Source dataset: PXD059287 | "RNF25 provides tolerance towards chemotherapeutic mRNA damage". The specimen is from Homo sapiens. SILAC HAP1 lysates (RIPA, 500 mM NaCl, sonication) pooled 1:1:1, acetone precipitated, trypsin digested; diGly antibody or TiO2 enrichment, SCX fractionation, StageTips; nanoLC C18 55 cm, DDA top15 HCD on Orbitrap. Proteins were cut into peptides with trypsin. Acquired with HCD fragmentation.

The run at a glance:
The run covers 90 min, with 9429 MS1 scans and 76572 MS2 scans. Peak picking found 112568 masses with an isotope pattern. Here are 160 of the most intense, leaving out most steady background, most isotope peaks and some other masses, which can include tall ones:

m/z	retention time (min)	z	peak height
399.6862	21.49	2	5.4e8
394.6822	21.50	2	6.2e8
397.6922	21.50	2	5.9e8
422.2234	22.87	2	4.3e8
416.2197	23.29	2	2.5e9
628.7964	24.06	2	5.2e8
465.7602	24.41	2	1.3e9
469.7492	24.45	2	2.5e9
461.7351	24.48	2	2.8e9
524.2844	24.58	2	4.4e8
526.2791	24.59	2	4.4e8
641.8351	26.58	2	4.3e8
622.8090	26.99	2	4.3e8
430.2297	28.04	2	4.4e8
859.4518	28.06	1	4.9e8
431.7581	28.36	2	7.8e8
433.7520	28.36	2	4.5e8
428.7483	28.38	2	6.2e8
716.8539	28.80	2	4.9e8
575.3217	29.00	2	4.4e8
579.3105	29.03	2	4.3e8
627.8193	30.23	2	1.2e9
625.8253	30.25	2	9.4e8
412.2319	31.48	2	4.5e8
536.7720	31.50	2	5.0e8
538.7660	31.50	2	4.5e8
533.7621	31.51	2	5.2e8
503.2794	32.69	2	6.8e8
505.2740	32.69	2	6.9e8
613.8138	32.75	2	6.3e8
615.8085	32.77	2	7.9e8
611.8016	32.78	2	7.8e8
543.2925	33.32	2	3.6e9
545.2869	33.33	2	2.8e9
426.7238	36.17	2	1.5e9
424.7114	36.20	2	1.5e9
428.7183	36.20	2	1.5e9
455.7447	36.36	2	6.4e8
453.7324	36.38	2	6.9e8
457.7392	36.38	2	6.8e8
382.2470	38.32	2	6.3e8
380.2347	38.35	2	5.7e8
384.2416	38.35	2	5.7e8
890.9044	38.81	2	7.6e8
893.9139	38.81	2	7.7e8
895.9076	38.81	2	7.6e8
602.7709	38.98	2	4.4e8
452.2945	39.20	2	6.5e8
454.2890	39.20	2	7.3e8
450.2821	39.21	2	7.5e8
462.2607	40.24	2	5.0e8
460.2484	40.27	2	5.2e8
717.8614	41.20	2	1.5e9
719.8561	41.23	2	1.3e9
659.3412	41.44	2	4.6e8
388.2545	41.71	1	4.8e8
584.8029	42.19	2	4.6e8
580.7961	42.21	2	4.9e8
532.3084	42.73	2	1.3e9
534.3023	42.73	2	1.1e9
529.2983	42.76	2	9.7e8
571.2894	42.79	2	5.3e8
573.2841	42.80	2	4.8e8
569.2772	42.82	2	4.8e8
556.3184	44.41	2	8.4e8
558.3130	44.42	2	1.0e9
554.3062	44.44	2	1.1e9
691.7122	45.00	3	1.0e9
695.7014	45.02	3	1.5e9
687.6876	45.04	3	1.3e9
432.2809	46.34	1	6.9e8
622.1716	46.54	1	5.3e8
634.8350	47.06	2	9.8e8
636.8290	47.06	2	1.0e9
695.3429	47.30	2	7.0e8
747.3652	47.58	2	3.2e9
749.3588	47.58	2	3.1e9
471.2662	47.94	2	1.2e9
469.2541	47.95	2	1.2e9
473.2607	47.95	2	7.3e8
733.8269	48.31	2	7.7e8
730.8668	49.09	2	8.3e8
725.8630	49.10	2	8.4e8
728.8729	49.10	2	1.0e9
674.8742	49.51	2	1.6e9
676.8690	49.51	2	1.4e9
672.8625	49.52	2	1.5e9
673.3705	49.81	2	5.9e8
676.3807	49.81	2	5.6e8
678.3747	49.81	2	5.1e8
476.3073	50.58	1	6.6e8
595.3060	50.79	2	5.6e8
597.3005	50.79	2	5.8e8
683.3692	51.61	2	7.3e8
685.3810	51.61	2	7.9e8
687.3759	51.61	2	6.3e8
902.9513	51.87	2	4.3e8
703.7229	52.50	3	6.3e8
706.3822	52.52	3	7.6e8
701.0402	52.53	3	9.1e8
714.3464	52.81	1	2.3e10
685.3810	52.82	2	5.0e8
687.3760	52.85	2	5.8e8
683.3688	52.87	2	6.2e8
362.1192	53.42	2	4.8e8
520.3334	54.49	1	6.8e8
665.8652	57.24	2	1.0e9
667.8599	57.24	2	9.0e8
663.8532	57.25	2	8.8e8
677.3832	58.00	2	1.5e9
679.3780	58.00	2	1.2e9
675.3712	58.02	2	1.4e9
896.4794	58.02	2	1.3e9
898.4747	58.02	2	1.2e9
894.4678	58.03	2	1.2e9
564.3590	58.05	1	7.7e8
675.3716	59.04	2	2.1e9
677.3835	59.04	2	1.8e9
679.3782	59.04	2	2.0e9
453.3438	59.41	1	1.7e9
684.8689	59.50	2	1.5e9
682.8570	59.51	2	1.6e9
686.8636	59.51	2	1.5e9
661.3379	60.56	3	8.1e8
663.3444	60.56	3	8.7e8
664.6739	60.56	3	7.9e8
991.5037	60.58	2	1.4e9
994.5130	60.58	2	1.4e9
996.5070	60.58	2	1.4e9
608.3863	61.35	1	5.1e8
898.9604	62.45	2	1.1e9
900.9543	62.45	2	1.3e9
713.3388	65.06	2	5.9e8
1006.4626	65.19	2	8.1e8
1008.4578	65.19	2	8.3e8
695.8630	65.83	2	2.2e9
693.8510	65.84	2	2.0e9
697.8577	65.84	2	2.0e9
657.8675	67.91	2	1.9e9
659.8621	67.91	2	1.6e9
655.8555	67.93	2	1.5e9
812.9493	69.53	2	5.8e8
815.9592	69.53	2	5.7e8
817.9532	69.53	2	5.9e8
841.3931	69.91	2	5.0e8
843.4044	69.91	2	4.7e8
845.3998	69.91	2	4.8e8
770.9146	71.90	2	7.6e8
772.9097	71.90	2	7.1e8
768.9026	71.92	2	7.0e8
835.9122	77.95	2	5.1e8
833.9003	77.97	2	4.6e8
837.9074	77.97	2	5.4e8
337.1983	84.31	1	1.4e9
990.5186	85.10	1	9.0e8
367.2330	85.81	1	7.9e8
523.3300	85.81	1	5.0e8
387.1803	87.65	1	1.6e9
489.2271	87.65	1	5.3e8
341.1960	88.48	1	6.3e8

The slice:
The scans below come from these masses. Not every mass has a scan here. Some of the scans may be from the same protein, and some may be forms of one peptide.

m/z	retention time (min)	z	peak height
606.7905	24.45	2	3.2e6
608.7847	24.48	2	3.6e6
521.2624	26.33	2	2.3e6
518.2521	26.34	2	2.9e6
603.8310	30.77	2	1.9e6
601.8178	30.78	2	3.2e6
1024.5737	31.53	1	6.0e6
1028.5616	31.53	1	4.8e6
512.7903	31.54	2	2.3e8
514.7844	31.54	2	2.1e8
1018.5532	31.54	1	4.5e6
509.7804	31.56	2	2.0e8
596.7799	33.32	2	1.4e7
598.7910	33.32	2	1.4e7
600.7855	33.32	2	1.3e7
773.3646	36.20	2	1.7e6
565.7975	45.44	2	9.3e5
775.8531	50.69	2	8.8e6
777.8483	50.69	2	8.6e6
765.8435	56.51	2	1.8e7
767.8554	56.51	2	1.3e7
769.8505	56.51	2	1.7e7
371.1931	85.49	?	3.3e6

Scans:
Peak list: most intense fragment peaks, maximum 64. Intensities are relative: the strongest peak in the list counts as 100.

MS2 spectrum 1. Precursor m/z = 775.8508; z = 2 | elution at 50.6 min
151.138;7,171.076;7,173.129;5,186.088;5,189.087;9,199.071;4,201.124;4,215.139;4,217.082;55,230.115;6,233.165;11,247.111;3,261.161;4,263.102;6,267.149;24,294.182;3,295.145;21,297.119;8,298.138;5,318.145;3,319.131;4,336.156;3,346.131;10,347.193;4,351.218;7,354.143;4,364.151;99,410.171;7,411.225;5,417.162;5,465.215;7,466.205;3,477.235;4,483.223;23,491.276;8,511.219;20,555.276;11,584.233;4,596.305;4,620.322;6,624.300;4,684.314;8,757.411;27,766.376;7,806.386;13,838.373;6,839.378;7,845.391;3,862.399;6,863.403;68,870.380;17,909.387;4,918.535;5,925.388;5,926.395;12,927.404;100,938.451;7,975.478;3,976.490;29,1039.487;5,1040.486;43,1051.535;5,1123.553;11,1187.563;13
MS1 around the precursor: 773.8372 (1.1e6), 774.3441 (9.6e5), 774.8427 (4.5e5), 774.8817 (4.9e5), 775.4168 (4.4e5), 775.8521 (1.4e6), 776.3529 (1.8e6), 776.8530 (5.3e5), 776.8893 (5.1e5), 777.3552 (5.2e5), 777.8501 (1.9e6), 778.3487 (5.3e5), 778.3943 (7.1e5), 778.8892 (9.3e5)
Peaks accounted for:
927.404: y9
364.151: b3
863.403: y9-64
217.082: b2
1040.486: y10
976.490: y10-64
267.149: FF-28 internal
483.223: a4
295.145: FF internal
511.219: b4
870.380: y8
1187.563: y11
806.386: y8-64
233.165: FI-28 internal
1123.553: y11-64
555.276: y5
189.087: a2
491.276: y5-64
684.314: y6
351.218: y3
151.138: y1
410.171: DFF internal
620.322: y6-64
263.102: DF internal
261.161: FI internal
624.300: b5
199.071: b2-18
909.387: y9-18
596.305: a5
336.156: a3
Call: TDFFIGGEEGM[Oxidation]AEK[Label:2H(4)] - 99%

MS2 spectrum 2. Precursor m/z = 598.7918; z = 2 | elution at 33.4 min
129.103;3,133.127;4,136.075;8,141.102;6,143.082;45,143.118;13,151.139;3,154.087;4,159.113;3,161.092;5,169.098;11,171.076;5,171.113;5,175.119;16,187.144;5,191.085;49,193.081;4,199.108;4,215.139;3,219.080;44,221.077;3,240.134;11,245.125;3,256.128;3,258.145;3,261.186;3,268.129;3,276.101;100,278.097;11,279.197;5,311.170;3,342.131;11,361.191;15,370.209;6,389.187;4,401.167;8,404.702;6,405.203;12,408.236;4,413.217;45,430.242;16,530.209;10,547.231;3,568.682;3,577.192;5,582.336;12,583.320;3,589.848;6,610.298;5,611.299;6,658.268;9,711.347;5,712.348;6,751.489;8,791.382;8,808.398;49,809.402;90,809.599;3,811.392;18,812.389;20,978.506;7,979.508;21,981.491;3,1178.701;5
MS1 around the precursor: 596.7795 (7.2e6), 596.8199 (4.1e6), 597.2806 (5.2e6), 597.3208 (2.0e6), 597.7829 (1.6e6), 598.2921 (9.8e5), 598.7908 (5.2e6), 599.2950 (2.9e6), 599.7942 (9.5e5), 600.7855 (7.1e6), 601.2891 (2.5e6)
Peaks accounted for:
276.101: b3
191.085: a2
808.398: y7
219.080: b2
361.191: a4
530.209: PTSDE internal
658.268: PTSDEQ internal
401.167: PTSD internal
978.506: y9
404.702: y7^2
610.298: y5
279.197: y2
711.347: y6
389.187: b4
133.127: y1-18
408.236: y3
261.186: y2-18
151.139: y1
Call: SMGLPTSDEQK[Label:2H(4)] - 99%

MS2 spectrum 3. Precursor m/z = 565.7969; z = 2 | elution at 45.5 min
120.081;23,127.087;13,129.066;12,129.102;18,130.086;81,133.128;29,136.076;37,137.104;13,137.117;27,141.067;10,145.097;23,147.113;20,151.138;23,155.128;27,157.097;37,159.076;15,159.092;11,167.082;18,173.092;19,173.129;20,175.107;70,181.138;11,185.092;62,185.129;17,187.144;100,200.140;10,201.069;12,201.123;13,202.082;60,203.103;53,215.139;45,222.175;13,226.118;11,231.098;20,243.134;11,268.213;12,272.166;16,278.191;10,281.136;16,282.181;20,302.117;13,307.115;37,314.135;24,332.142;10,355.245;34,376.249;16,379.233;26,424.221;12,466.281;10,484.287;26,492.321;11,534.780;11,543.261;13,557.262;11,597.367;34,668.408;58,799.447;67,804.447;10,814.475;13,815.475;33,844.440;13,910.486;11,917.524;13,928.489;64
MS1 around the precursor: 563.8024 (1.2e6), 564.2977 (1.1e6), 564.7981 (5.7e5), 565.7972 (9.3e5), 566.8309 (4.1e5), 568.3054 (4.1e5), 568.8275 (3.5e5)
Peaks accounted for:
175.107: a2
799.447: y7
928.489: y8
185.092: b2-18
668.408: y6
203.103: b2
355.245: y3
597.367: y5
137.117: y1-18
155.128: y1
484.287: y4
314.135: b3-18
268.213: y2
910.486: y8-18
332.142: b3
466.281: y4-18
Call: TTEMALESLK[Label:13C(6)15N(2)] - 99%

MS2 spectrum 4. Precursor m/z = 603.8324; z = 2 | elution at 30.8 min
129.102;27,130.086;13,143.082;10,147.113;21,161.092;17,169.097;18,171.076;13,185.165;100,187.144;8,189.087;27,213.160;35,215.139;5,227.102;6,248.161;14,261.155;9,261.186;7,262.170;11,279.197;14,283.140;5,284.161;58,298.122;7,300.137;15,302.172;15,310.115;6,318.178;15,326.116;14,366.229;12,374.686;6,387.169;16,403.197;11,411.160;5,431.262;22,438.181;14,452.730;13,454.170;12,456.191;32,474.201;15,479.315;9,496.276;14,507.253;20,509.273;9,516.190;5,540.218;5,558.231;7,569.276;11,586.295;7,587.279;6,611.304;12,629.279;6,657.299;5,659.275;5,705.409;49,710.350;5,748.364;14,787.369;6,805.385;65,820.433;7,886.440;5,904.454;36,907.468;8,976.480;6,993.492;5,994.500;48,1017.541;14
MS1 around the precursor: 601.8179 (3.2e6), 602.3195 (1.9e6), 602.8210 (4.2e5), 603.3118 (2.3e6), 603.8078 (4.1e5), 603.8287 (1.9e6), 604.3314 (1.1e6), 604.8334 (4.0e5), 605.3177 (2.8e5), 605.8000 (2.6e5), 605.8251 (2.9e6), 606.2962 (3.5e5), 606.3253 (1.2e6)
Peaks accounted for:
185.165: a2
705.409: y6
994.500: y9
213.160: b2
366.229: y3
479.315: y4
907.468: y8
820.433: y7
976.480: y9-18
Call: LVSSDPEINTK[Label:2H(4)] - 99%

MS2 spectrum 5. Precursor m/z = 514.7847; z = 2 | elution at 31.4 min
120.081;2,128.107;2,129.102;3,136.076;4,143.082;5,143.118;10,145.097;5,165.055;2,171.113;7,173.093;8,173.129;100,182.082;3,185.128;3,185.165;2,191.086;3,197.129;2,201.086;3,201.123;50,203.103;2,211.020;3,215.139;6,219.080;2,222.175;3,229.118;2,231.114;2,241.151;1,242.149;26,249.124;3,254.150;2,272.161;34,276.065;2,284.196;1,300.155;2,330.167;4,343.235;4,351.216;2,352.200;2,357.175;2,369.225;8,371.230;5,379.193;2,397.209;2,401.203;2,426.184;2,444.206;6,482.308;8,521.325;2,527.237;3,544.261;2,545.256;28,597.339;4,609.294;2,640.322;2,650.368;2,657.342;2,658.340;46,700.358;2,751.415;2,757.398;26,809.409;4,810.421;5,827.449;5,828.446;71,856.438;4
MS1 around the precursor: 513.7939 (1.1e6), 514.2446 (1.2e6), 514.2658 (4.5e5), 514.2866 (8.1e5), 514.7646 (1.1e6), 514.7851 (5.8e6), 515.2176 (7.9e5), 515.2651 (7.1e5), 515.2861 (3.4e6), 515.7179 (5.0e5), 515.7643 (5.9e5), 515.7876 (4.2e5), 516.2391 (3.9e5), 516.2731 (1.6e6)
Peaks accounted for:
173.129: a2
828.446: y8
201.123: b2
658.340: y6
272.161: b3
545.256: y5
242.149: y2
143.118: VA-28 internal
171.113: VA internal
444.206: y4
215.139: IT internal
371.230: b4
343.235: a4
185.128: y1
197.129: IT-18 internal
254.150: b3-18
357.175: y3
284.196: AVI internal
Call: TVAVITSDGR[Label:13C(6)15N(4)] - 99%

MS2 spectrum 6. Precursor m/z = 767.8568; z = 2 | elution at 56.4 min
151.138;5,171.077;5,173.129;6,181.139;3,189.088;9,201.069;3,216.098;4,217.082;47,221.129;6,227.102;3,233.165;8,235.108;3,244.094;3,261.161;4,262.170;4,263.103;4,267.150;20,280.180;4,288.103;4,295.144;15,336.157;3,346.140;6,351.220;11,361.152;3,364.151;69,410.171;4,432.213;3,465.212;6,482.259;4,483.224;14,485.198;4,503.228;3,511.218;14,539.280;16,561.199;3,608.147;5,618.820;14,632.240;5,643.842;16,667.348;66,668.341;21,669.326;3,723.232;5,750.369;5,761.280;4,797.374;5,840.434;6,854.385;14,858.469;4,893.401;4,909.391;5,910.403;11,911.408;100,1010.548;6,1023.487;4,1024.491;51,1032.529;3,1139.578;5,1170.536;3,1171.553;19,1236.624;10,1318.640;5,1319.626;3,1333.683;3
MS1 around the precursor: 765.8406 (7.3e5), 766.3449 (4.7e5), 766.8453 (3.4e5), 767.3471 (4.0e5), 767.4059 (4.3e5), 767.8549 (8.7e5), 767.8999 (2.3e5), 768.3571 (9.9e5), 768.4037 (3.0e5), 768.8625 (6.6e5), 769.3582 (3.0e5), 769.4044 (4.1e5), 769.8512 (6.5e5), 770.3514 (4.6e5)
Compared with scan 1, the neutral mass is about 15.99 Da lighter. Shared peaks include that scan's b2, b3, b4, y1 and y3. Moved by the same mass: scan 1's y5 to 539.280, y8 to 854.385, y9 to 911.408, y10 to 1024.491, y11 to 1171.553.
Peaks accounted for:
911.408: y9
364.151: b3
1024.491: y10
217.082: b2
267.150: FF-28 internal
1171.553: y11
539.280: y5
295.144: FF internal
483.224: a4
854.385: y8
511.218: b4
351.220: y3
189.088: a2
233.165: FI-28 internal
346.140: b3-18
797.374: y7
151.138: y1
1318.640: y12
410.171: DFF internal
482.259: y4
261.161: FI internal
262.170: y2-18
893.401: y9-18
263.103: DF internal
280.180: y2
235.108: DF-28 internal
336.157: a3
244.094: GGE internal
Call: TDFFIGGEEGMAEK[Label:2H(4)] - 99%

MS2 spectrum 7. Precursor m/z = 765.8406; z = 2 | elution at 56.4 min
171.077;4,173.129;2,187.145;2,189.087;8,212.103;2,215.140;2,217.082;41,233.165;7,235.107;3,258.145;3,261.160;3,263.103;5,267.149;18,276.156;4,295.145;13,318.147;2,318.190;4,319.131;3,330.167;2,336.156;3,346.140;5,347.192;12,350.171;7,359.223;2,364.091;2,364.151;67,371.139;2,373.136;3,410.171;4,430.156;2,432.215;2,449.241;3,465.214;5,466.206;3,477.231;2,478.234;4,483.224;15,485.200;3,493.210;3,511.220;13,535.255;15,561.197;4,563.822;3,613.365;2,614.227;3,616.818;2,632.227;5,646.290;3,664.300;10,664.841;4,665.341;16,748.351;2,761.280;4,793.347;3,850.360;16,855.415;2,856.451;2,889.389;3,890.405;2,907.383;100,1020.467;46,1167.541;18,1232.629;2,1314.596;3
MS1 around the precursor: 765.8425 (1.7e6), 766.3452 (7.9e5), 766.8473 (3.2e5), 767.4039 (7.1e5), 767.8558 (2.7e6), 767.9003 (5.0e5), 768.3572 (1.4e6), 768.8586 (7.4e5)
Relative to scan 6, this peptide measures about 4.03 Da lighter. Recurring here: that scan's b2, b3 and b4. Shifted by that mass: that scan's y2 to 276.156, y3 to 347.192, y4 to 478.234, y5 to 535.255, y7 to 793.347.
Peaks accounted for:
907.383: y9
364.151: b3
1020.467: y10
217.082: b2
267.149: FF-28 internal
1167.541: y11
850.360: y8
535.255: y5
483.224: a4
511.220: b4
295.145: FF internal
347.192: y3
664.300: y6
189.087: a2
233.165: FI-28 internal
263.103: DF internal
346.140: b3-18
478.234: y4
410.171: DFF internal
276.156: y2
258.145: y2-18
793.347: y7
1314.596: y12
373.136: GGEE internal
336.156: a3
493.210: b4-18
646.290: y6-18
261.160: FI internal
235.107: DF-28 internal
330.167: y3-17
Call: TDFFIGGEEGMAEK - 99%

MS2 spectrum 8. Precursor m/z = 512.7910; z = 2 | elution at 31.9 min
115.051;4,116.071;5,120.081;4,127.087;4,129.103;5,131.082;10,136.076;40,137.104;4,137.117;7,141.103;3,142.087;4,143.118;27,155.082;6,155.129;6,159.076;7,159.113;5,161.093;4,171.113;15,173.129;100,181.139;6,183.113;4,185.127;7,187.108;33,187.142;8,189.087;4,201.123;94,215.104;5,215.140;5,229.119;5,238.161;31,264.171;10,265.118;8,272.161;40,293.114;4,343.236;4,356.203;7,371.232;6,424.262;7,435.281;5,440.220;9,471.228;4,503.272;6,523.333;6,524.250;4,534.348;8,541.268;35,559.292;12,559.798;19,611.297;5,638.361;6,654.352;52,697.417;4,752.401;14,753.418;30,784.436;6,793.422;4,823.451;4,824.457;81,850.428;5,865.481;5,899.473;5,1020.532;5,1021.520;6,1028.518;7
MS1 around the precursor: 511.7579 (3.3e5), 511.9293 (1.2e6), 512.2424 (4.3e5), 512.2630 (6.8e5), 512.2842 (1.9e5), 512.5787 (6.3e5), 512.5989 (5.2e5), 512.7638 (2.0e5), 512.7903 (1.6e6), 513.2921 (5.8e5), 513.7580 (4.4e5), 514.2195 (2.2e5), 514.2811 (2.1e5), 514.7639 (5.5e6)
Compared with scan 5, this peptide measures about 3.99 Da lighter. Shared peaks include scan 5's b2, b3 and b4. Moved by the same mass: scan 5's y1 to 181.139, y2 to 238.161, y4 to 440.220, y5 to 541.268, y6 to 654.352.
Peaks accounted for:
173.129: a2
201.123: b2
824.457: y8
654.352: y6
272.161: b3
541.268: y5
238.161: y2
753.418: y7
143.118: VA-28 internal
171.113: VA internal
440.220: y4
187.142: IT-28 internal
181.139: y1
371.232: b4
215.140: IT internal
189.087: TS internal
161.093: TS-28 internal
343.236: a4
183.113: b2-18
Call: TVAVITSDGR[Label:13C(6)] - 99%

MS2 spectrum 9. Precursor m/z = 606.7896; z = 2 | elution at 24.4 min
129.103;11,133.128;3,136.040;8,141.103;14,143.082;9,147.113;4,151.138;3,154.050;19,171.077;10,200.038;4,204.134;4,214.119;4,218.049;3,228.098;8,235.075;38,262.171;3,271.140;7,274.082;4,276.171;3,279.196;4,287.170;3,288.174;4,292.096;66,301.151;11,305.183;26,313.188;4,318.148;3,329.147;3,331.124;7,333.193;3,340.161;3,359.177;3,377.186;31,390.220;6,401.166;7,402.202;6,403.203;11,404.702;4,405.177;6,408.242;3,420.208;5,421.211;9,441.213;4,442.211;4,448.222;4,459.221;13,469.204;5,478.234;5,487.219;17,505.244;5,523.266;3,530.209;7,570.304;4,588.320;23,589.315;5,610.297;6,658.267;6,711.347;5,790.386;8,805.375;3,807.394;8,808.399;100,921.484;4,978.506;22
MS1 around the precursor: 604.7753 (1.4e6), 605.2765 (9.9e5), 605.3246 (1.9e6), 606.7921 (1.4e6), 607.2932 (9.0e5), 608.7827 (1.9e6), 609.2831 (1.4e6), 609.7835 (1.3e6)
Against scan 2, this peptide measures about 16.00 Da heavier. Recurring here: that scan's y1, y2, y3, y5, y6, y7, y7^2 and y9. Shifted by that mass: scan 2's b2 to 235.075, b3 to 292.096, b4 to 405.177.
Peaks accounted for:
808.399: y7
292.096: b3
235.075: b2
377.186: a4
978.506: y9
171.077: b2-64
228.098: b3-64
790.386: y7-18
530.209: PTSDE internal
401.166: PTSD internal
658.267: PTSDEQ internal
405.177: b4
610.297: y5
711.347: y6
921.484: y8
404.702: y7^2
279.196: y2
523.266: y4
262.171: y2-17
408.242: y3
318.148: M[Oxidation]GL internal
133.128: y1-18
151.138: y1
Call: SM[Oxidation]GLPTSDEQK[Label:2H(4)] - 99%

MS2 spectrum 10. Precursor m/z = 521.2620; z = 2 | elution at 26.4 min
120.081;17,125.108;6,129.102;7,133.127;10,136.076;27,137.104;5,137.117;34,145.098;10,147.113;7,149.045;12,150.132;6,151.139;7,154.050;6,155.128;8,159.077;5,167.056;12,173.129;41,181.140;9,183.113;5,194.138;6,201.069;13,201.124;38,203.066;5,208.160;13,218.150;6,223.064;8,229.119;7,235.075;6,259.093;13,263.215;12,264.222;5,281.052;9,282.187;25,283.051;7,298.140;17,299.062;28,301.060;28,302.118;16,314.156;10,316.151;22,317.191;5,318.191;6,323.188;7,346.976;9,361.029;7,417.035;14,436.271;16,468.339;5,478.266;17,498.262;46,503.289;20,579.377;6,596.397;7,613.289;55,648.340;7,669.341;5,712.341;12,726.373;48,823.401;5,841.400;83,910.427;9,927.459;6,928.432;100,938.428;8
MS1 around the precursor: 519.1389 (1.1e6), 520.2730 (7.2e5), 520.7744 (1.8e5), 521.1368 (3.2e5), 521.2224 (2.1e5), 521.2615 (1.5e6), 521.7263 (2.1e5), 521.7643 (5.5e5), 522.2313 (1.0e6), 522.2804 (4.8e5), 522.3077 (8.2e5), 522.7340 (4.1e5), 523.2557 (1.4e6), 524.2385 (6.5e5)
Peaks accounted for:
928.432: y8
841.400: y7
613.289: y5
726.373: y6
498.262: y4
173.129: a2
201.124: b2
282.187: y2
316.151: b3
298.140: b3-18
181.140: y1
910.427: y8-18
229.119: DL internal
183.113: b2-18
203.066: SD internal
Call: LSDLDSETR[Label:13C(6)] - 99%

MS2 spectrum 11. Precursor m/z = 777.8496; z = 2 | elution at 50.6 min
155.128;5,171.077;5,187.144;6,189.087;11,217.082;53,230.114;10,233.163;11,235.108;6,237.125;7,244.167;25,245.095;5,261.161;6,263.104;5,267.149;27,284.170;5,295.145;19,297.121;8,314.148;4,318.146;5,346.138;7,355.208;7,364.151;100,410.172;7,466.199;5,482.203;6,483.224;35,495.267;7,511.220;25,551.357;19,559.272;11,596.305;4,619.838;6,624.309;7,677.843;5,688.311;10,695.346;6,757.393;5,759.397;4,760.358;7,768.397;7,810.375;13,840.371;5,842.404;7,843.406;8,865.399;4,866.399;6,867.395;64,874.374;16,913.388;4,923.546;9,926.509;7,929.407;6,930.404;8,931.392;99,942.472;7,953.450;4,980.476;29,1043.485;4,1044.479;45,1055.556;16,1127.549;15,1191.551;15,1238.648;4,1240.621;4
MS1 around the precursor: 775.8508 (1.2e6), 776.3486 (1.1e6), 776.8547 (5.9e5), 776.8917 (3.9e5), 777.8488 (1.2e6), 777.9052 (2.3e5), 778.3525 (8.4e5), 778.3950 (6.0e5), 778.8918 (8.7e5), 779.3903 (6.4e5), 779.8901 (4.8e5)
Relative to scan 1, the neutral mass is about 4.00 Da heavier. Shared peaks include scan 1's b2, b3, b4 and b5. Shifted by that mass: that scan's y3 to 355.208, y5 to 559.272, y6 to 688.311, y8 to 874.374, y9 to 931.392.
Peaks accounted for:
364.151: b3
931.392: y9
867.395: b8
217.082: b2
1044.479: y10
483.224: a4
980.476: y10-64
267.149: FF-28 internal
511.220: b4
295.145: FF internal
874.374: y8
1127.549: y11-64
1191.551: y11
810.375: y8-64
233.163: FI-28 internal
559.272: y5
189.087: a2
688.311: y6
495.267: y5-64
624.309: b5
355.208: y3
410.172: DFF internal
346.138: b3-18
261.161: FI internal
235.108: DF-28 internal
155.128: y1
284.170: y2
263.104: DF internal
466.199: y9^2
913.388: y9-18
Call: TDFFIGGEEGM[Oxidation]AEK[Label:13C(6)15N(2)] - 99%

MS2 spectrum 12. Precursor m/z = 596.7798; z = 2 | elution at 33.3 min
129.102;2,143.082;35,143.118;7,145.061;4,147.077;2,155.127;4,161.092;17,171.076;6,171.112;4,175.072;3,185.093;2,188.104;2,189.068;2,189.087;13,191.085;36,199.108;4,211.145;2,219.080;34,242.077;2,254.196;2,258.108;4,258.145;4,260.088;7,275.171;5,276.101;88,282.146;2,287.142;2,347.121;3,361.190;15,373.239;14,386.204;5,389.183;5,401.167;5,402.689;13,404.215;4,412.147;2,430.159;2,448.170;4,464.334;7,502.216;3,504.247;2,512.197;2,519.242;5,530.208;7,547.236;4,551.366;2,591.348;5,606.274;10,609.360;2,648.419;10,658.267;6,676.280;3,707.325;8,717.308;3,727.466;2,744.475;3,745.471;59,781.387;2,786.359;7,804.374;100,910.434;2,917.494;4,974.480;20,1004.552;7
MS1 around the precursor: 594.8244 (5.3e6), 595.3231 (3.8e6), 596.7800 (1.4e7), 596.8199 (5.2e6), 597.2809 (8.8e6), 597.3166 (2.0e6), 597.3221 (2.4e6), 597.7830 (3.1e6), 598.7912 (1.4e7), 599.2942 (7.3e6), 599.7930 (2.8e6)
Compared with scan 2, this peptide measures about 4.02 Da lighter. The peaks in common include scan 2's b2, b3 and b4. Moved by the same mass: that scan's y2 to 275.171, y3 to 404.215, y5 to 606.274, y6 to 707.325, y7 to 804.374.
Peaks accounted for:
804.374: y7
276.101: b3
191.085: a2
219.080: b2
974.480: y9
161.092: TS-28 internal
361.190: a4
402.689: y7^2
189.087: TS internal
606.274: y5
707.325: y6
530.208: PTSDE internal
143.118: GL-28 internal
786.359: y7-18
171.076: TS-18 internal
658.267: PTSDEQ internal
401.167: PTSD internal
389.183: b4
275.171: y2
519.242: y4
386.204: y3-18
199.108: PT internal
171.112: GL internal
404.215: y3
258.145: y2-17
258.108: EQ internal
502.216: y4-17
129.102: y1-18
211.145: LP internal
189.068: MG internal
Call: SMGLPTSDEQK - 99%

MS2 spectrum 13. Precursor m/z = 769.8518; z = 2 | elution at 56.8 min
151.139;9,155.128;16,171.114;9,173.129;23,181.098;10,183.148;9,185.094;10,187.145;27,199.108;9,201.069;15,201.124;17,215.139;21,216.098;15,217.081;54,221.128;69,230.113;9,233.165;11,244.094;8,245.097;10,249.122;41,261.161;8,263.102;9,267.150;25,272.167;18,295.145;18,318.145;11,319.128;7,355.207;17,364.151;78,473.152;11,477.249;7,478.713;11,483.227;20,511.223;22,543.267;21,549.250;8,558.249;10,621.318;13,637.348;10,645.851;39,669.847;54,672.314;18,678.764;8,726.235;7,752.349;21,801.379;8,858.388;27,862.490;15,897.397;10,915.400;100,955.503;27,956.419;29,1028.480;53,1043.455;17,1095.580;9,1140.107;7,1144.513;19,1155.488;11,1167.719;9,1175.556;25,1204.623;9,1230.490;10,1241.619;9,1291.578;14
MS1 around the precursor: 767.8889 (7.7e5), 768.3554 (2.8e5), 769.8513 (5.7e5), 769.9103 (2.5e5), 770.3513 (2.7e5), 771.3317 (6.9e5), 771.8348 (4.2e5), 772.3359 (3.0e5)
Relative to scan 7, this peptide measures about 8.02 Da heavier. Shared peaks include scan 7's b2, b3 and b4. Shifted by that mass: scan 7's y3 to 355.207, y5 to 543.267, y6 to 672.314, y8 to 858.388, y9 to 915.400.
Peaks accounted for:
915.400: y9
364.151: b3
217.081: b2
1028.480: y10
858.388: y8
1175.556: y11
511.223: b4
543.267: y5
483.227: a4
672.314: y6
355.207: y3
155.128: y1
897.397: y9-18
244.094: GGE internal
Call: TDFFIGGEEGMAEK[Label:13C(6)15N(2)] - 99%

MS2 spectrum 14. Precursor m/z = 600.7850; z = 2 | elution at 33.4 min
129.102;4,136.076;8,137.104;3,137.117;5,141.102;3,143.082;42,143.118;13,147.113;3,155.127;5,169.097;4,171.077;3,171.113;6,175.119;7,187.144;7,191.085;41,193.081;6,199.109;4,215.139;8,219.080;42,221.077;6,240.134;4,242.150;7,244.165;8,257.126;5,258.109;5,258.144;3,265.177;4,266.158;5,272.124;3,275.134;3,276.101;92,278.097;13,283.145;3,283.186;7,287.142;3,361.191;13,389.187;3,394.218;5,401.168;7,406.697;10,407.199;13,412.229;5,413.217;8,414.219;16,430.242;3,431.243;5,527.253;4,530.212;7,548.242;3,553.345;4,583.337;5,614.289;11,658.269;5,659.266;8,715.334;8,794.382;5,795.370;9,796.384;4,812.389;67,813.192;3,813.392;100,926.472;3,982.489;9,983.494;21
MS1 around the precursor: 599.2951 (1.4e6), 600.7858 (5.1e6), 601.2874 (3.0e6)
Relative to scan 12, this peptide measures about 8.01 Da heavier. Recurring here: that scan's b2, b3 and b4. Moved by the same mass: scan 12's y2 to 283.186, y3 to 412.229, y4 to 527.253, y5 to 614.289, y6 to 715.334.
Peaks accounted for:
276.101: b3
812.389: y7
219.080: b2
191.085: a2
361.191: a4
143.118: GL-28 internal
614.289: y5
406.697: y7^2
982.489: y9
715.334: y6
401.168: PTSD internal
530.212: PTSDE internal
283.186: y2
171.113: GL internal
412.229: y3
137.117: y1-18
394.218: y3-18
155.127: y1
658.269: PTSDEQ internal
794.382: y7-18
266.158: y2-17
258.109: EQ internal
199.109: PT internal
527.253: y4
265.177: y2-18
389.187: b4
Call: SMGLPTSDEQK[Label:13C(6)15N(2)] - 99%

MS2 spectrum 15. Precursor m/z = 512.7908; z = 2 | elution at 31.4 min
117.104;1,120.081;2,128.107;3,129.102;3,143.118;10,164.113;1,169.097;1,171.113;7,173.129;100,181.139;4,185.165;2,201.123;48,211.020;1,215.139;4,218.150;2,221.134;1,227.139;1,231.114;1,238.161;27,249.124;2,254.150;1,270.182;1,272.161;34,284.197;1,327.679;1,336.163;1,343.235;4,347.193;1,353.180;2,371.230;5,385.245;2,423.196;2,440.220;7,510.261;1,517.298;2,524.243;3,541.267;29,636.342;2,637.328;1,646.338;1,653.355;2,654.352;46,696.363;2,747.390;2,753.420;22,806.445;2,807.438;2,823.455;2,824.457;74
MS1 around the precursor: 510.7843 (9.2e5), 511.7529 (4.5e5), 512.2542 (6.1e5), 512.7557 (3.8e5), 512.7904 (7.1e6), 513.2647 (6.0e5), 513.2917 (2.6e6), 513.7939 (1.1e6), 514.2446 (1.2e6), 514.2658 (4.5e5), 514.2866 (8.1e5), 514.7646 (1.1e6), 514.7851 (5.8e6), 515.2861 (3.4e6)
Same precursor as scan 8 and at about the same time. The peaks in common include scan 8's b4, y1, y2, y4, y5, y6, y7 and y8.
Peaks accounted for:
173.129: a2
824.457: y8
201.123: b2
654.352: y6
272.161: b3
541.267: y5
238.161: y2
753.420: y7
143.118: VA-28 internal
171.113: VA internal
440.220: y4
371.230: b4
343.235: a4
215.139: IT internal
181.139: y1
524.243: y5-17
385.245: AVIT internal
807.438: y8-17
423.196: y4-17
806.445: y8-18
636.342: y6-18
637.328: y6-17
336.163: y3-17
327.679: y6^2
254.150: b3-18
284.197: AVI internal
221.134: y2-17
164.113: y1-17
270.182: VAV internal
Call: TVAVITSDGR[Label:13C(6)] - 99%

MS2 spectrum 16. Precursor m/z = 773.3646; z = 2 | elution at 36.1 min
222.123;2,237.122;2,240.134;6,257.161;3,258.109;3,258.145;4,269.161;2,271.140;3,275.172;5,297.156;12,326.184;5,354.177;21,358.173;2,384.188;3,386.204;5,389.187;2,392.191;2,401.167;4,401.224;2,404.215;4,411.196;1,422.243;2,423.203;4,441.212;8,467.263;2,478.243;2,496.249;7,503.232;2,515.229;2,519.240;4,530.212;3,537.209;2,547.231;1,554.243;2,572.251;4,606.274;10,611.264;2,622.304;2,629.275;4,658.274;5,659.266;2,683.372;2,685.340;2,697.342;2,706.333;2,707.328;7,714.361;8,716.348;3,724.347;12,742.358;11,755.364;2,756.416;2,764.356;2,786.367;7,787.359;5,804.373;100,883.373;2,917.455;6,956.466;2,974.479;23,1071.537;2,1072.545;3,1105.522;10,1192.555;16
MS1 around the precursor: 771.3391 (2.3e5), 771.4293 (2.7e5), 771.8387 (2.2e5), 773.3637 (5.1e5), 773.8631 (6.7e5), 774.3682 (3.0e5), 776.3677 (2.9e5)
Relative to scan 12, this peptide measures about 353.17 Da heavier. Recurring here: scan 12's y2, y3, y4, y5, y6, y7 and y9. Moved by the same mass: that scan's b2 to 572.251 (b4 here), b3 to 629.275 (b5 here), b4 to 742.358 (b6 here).
Peaks accounted for:
804.373: y7
974.479: y9
354.177: b2
1192.555: y11
724.347: b6-18
742.358: b6
606.274: y5
1105.522: y10
441.212: b3
714.361: a6
786.367: y7-18
707.328: y6
917.455: y8
326.184: a2
658.274: PTSDEQ internal
275.172: y2
386.204: y3-18
572.251: b4
404.215: y3
519.240: y4
258.145: y2-17
629.275: b5
401.167: PTSD internal
423.203: b3-18
530.212: PTSDE internal
258.109: EQ internal
257.161: y2-18
764.356: p-18^2
956.466: y9-18
389.187: SMGL internal
611.264: b5-18
554.243: b4-18
Call: [Gln->pyro-Glu]-QK[GG]SMGLPTSDEQK - 99%

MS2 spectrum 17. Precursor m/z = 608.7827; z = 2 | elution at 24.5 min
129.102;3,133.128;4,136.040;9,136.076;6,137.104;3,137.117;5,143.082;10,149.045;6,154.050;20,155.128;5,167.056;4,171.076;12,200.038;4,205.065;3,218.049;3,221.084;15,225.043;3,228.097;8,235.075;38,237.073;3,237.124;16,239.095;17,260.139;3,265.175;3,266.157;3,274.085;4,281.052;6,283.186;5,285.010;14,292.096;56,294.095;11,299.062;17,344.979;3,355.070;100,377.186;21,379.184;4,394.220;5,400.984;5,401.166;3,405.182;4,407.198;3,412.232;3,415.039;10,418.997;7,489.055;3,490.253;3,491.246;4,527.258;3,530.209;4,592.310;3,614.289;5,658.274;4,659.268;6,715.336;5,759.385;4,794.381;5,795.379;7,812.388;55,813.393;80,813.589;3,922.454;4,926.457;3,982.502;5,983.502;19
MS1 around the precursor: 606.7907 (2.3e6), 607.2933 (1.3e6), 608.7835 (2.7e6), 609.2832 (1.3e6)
Relative to scan 14, the neutral mass is about 16.00 Da heavier. Recurring here: scan 14's y1, y2, y3, y4, y5, y6, y7 and y9. Moved by the same mass: that scan's b2 to 235.075, b3 to 292.096, b4 to 405.182.
Peaks accounted for:
292.096: b3
812.388: y7
235.075: b2
377.186: a4
171.076: b2-64
228.097: b3-64
982.502: y9
137.117: y1-18
614.289: y5
394.220: y3-18
715.336: y6
283.186: y2
794.381: y7-18
155.128: y1
405.182: b4
530.209: PTSDE internal
274.085: b3-18
658.274: PTSDEQ internal
266.157: y2-17
412.232: y3
401.166: PTSD internal
265.175: y2-18
527.258: y4
Call: SM[Oxidation]GLPTSDEQK[Label:13C(6)15N(2)] - 99%

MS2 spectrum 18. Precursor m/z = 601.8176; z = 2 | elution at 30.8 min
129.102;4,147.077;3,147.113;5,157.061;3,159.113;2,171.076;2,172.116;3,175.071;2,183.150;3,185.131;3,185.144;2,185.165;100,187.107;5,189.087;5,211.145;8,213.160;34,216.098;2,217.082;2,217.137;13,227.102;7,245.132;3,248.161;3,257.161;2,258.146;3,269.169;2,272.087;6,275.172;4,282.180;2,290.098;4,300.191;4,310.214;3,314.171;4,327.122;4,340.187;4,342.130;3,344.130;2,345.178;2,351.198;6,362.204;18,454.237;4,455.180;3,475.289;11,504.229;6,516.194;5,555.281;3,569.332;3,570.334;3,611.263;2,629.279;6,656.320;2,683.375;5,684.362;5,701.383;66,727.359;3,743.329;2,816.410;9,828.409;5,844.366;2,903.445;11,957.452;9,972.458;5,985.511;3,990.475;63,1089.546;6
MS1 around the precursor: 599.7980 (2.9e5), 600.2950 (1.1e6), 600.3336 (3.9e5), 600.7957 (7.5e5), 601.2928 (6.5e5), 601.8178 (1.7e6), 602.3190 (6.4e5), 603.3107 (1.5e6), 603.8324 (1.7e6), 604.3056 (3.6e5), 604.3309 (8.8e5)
Relative to scan 4, this peptide measures about 4.03 Da lighter. Shared peaks include that scan's b2. Moved by the same mass: scan 4's y3 to 362.204, y4 to 475.289, y6 to 701.383, y7 to 816.410, y8 to 903.445.
Peaks accounted for:
185.165: a2
701.383: y6
990.475: y9
213.160: b2
362.204: y3
903.445: y8
475.289: y4
816.410: y7
227.102: PE internal
351.198: y6^2
272.087: SSD-18 internal
1089.546: y10
683.375: y6-18
187.107: VS internal
972.458: y9-18
147.113: y1
684.362: y6-17
340.187: PEI internal
290.098: SSD internal
300.191: b3
129.102: y1-18
147.077: SS-28 internal
157.061: SS-18 internal
248.161: y2
342.130: DPE internal
555.281: PEINT internal
345.178: y3-17
216.098: NT internal
159.113: VS-28 internal
282.180: b3-18
175.071: SS internal
Call: LVSSDPEINTK - 99%

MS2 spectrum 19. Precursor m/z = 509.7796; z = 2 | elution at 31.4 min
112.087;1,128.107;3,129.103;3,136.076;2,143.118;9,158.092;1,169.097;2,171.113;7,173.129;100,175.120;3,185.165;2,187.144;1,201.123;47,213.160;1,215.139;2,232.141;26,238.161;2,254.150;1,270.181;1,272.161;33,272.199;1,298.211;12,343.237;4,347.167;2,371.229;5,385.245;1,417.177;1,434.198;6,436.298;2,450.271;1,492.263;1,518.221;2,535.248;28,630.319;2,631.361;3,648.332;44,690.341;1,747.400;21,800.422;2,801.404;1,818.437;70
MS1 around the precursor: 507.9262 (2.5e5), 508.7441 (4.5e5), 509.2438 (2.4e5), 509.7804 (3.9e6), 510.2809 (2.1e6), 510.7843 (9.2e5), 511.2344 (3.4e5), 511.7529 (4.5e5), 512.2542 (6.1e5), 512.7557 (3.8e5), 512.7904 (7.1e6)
Relative to scan 15, the neutral mass is about 6.02 Da lighter. The peaks in common include scan 15's b2, b3 and b4. Shifted by that mass: scan 15's y1 to 175.120, y2 to 232.141, y4 to 434.198, y5 to 535.248, y6 to 648.332.
Peaks accounted for:
173.129: a2
818.437: y8
201.123: b2
648.332: y6
272.161: b3
535.248: y5
232.141: y2
747.400: y7
143.118: VA-28 internal
171.113: VA internal
434.198: y4
371.229: b4
343.237: a4
175.120: y1
185.165: VI-28 internal
518.221: y5-17
347.167: y3
215.139: IT internal
630.319: y6-18
800.422: y8-18
158.092: y1-17
213.160: VI internal
254.150: b3-18
417.177: y4-17
385.245: AVIT internal
801.404: y8-17
270.181: VAV internal
187.144: IT-28 internal
112.087: imm. R-17
Call: TVAVITSDGR - 99%

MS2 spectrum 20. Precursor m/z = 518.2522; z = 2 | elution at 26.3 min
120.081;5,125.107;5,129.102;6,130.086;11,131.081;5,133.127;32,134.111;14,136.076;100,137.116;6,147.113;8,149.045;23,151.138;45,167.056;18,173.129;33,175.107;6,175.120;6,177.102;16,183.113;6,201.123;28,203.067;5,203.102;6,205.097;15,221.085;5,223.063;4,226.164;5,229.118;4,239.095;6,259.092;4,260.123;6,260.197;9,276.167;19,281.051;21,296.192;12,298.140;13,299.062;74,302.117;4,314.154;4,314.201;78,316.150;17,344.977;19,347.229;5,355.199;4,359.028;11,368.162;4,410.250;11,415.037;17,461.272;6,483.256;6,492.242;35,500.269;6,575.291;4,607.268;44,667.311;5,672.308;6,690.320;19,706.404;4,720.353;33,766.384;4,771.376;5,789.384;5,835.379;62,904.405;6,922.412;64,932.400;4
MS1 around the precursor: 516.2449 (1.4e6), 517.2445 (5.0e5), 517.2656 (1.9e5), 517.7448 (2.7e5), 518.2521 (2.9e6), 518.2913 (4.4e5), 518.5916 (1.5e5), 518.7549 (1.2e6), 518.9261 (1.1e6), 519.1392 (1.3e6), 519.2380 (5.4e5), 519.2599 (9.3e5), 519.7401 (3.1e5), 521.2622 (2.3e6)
Compared with scan 10, this peptide measures about 6.02 Da lighter. Recurring here: scan 10's b2 and b3. Moved by the same mass: that scan's y1 to 175.120, y2 to 276.167, y4 to 492.242, y5 to 607.268, y6 to 720.353.
Peaks accounted for:
922.412: y8
835.379: y7
607.268: y5
492.242: y4
720.353: y6
173.129: a2
201.123: b2
276.167: y2
316.150: b3
298.140: b3-18
183.113: b2-18
904.405: y8-18
175.120: y1
Call: LSDLDSETR - 99%

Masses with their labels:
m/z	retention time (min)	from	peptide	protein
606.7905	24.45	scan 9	SM[Oxidation]GLPTSDEQK[Label:2H(4)]	NUDC
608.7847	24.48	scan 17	SM[Oxidation]GLPTSDEQK[Label:13C(6)15N(2)]	NUDC
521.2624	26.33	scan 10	LSDLDSETR[Label:13C(6)]	NUDC
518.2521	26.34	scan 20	LSDLDSETR	NUDC
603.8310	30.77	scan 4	LVSSDPEINTK[Label:2H(4)]	NUDC
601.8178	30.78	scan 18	LVSSDPEINTK	NUDC
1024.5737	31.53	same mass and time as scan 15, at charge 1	TVAVITSDGR[Label:13C(6)]	LSM8
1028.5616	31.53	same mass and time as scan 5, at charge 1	TVAVITSDGR[Label:13C(6)15N(4)]	LSM8
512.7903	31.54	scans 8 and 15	TVAVITSDGR[Label:13C(6)]	LSM8
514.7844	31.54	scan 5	TVAVITSDGR[Label:13C(6)15N(4)]	LSM8
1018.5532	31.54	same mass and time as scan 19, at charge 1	TVAVITSDGR	LSM8
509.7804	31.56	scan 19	TVAVITSDGR	LSM8
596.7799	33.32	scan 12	SMGLPTSDEQK	NUDC
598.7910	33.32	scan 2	SMGLPTSDEQK[Label:2H(4)]	NUDC
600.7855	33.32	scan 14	SMGLPTSDEQK[Label:13C(6)15N(2)]	NUDC
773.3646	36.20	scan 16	[Gln->pyro-Glu]-QK[GG]SMGLPTSDEQK	NUDC
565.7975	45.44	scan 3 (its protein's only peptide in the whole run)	TTEMALESLK[Label:13C(6)15N(2)]	CEP152 (rests on one peptide)
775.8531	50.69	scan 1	TDFFIGGEEGM[Oxidation]AEK[Label:2H(4)]	NUDC
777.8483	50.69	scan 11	TDFFIGGEEGM[Oxidation]AEK[Label:13C(6)15N(2)]	NUDC
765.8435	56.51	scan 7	TDFFIGGEEGMAEK	NUDC
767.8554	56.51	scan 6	TDFFIGGEEGMAEK[Label:2H(4)]	NUDC
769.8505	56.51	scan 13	TDFFIGGEEGMAEK[Label:13C(6)15N(2)]	NUDC
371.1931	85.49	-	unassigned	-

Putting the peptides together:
- Scans 1, 2, 4, 6, 7, 9, 10, 11, 12, 13, 14, 16, 17, 18 and 20: 5 peptides of Nuclear migration protein nudC (NUDC, Q9Y266). These scans cover residues 40-53, 257-267, 276-284 and 296-308 of its 331 residues.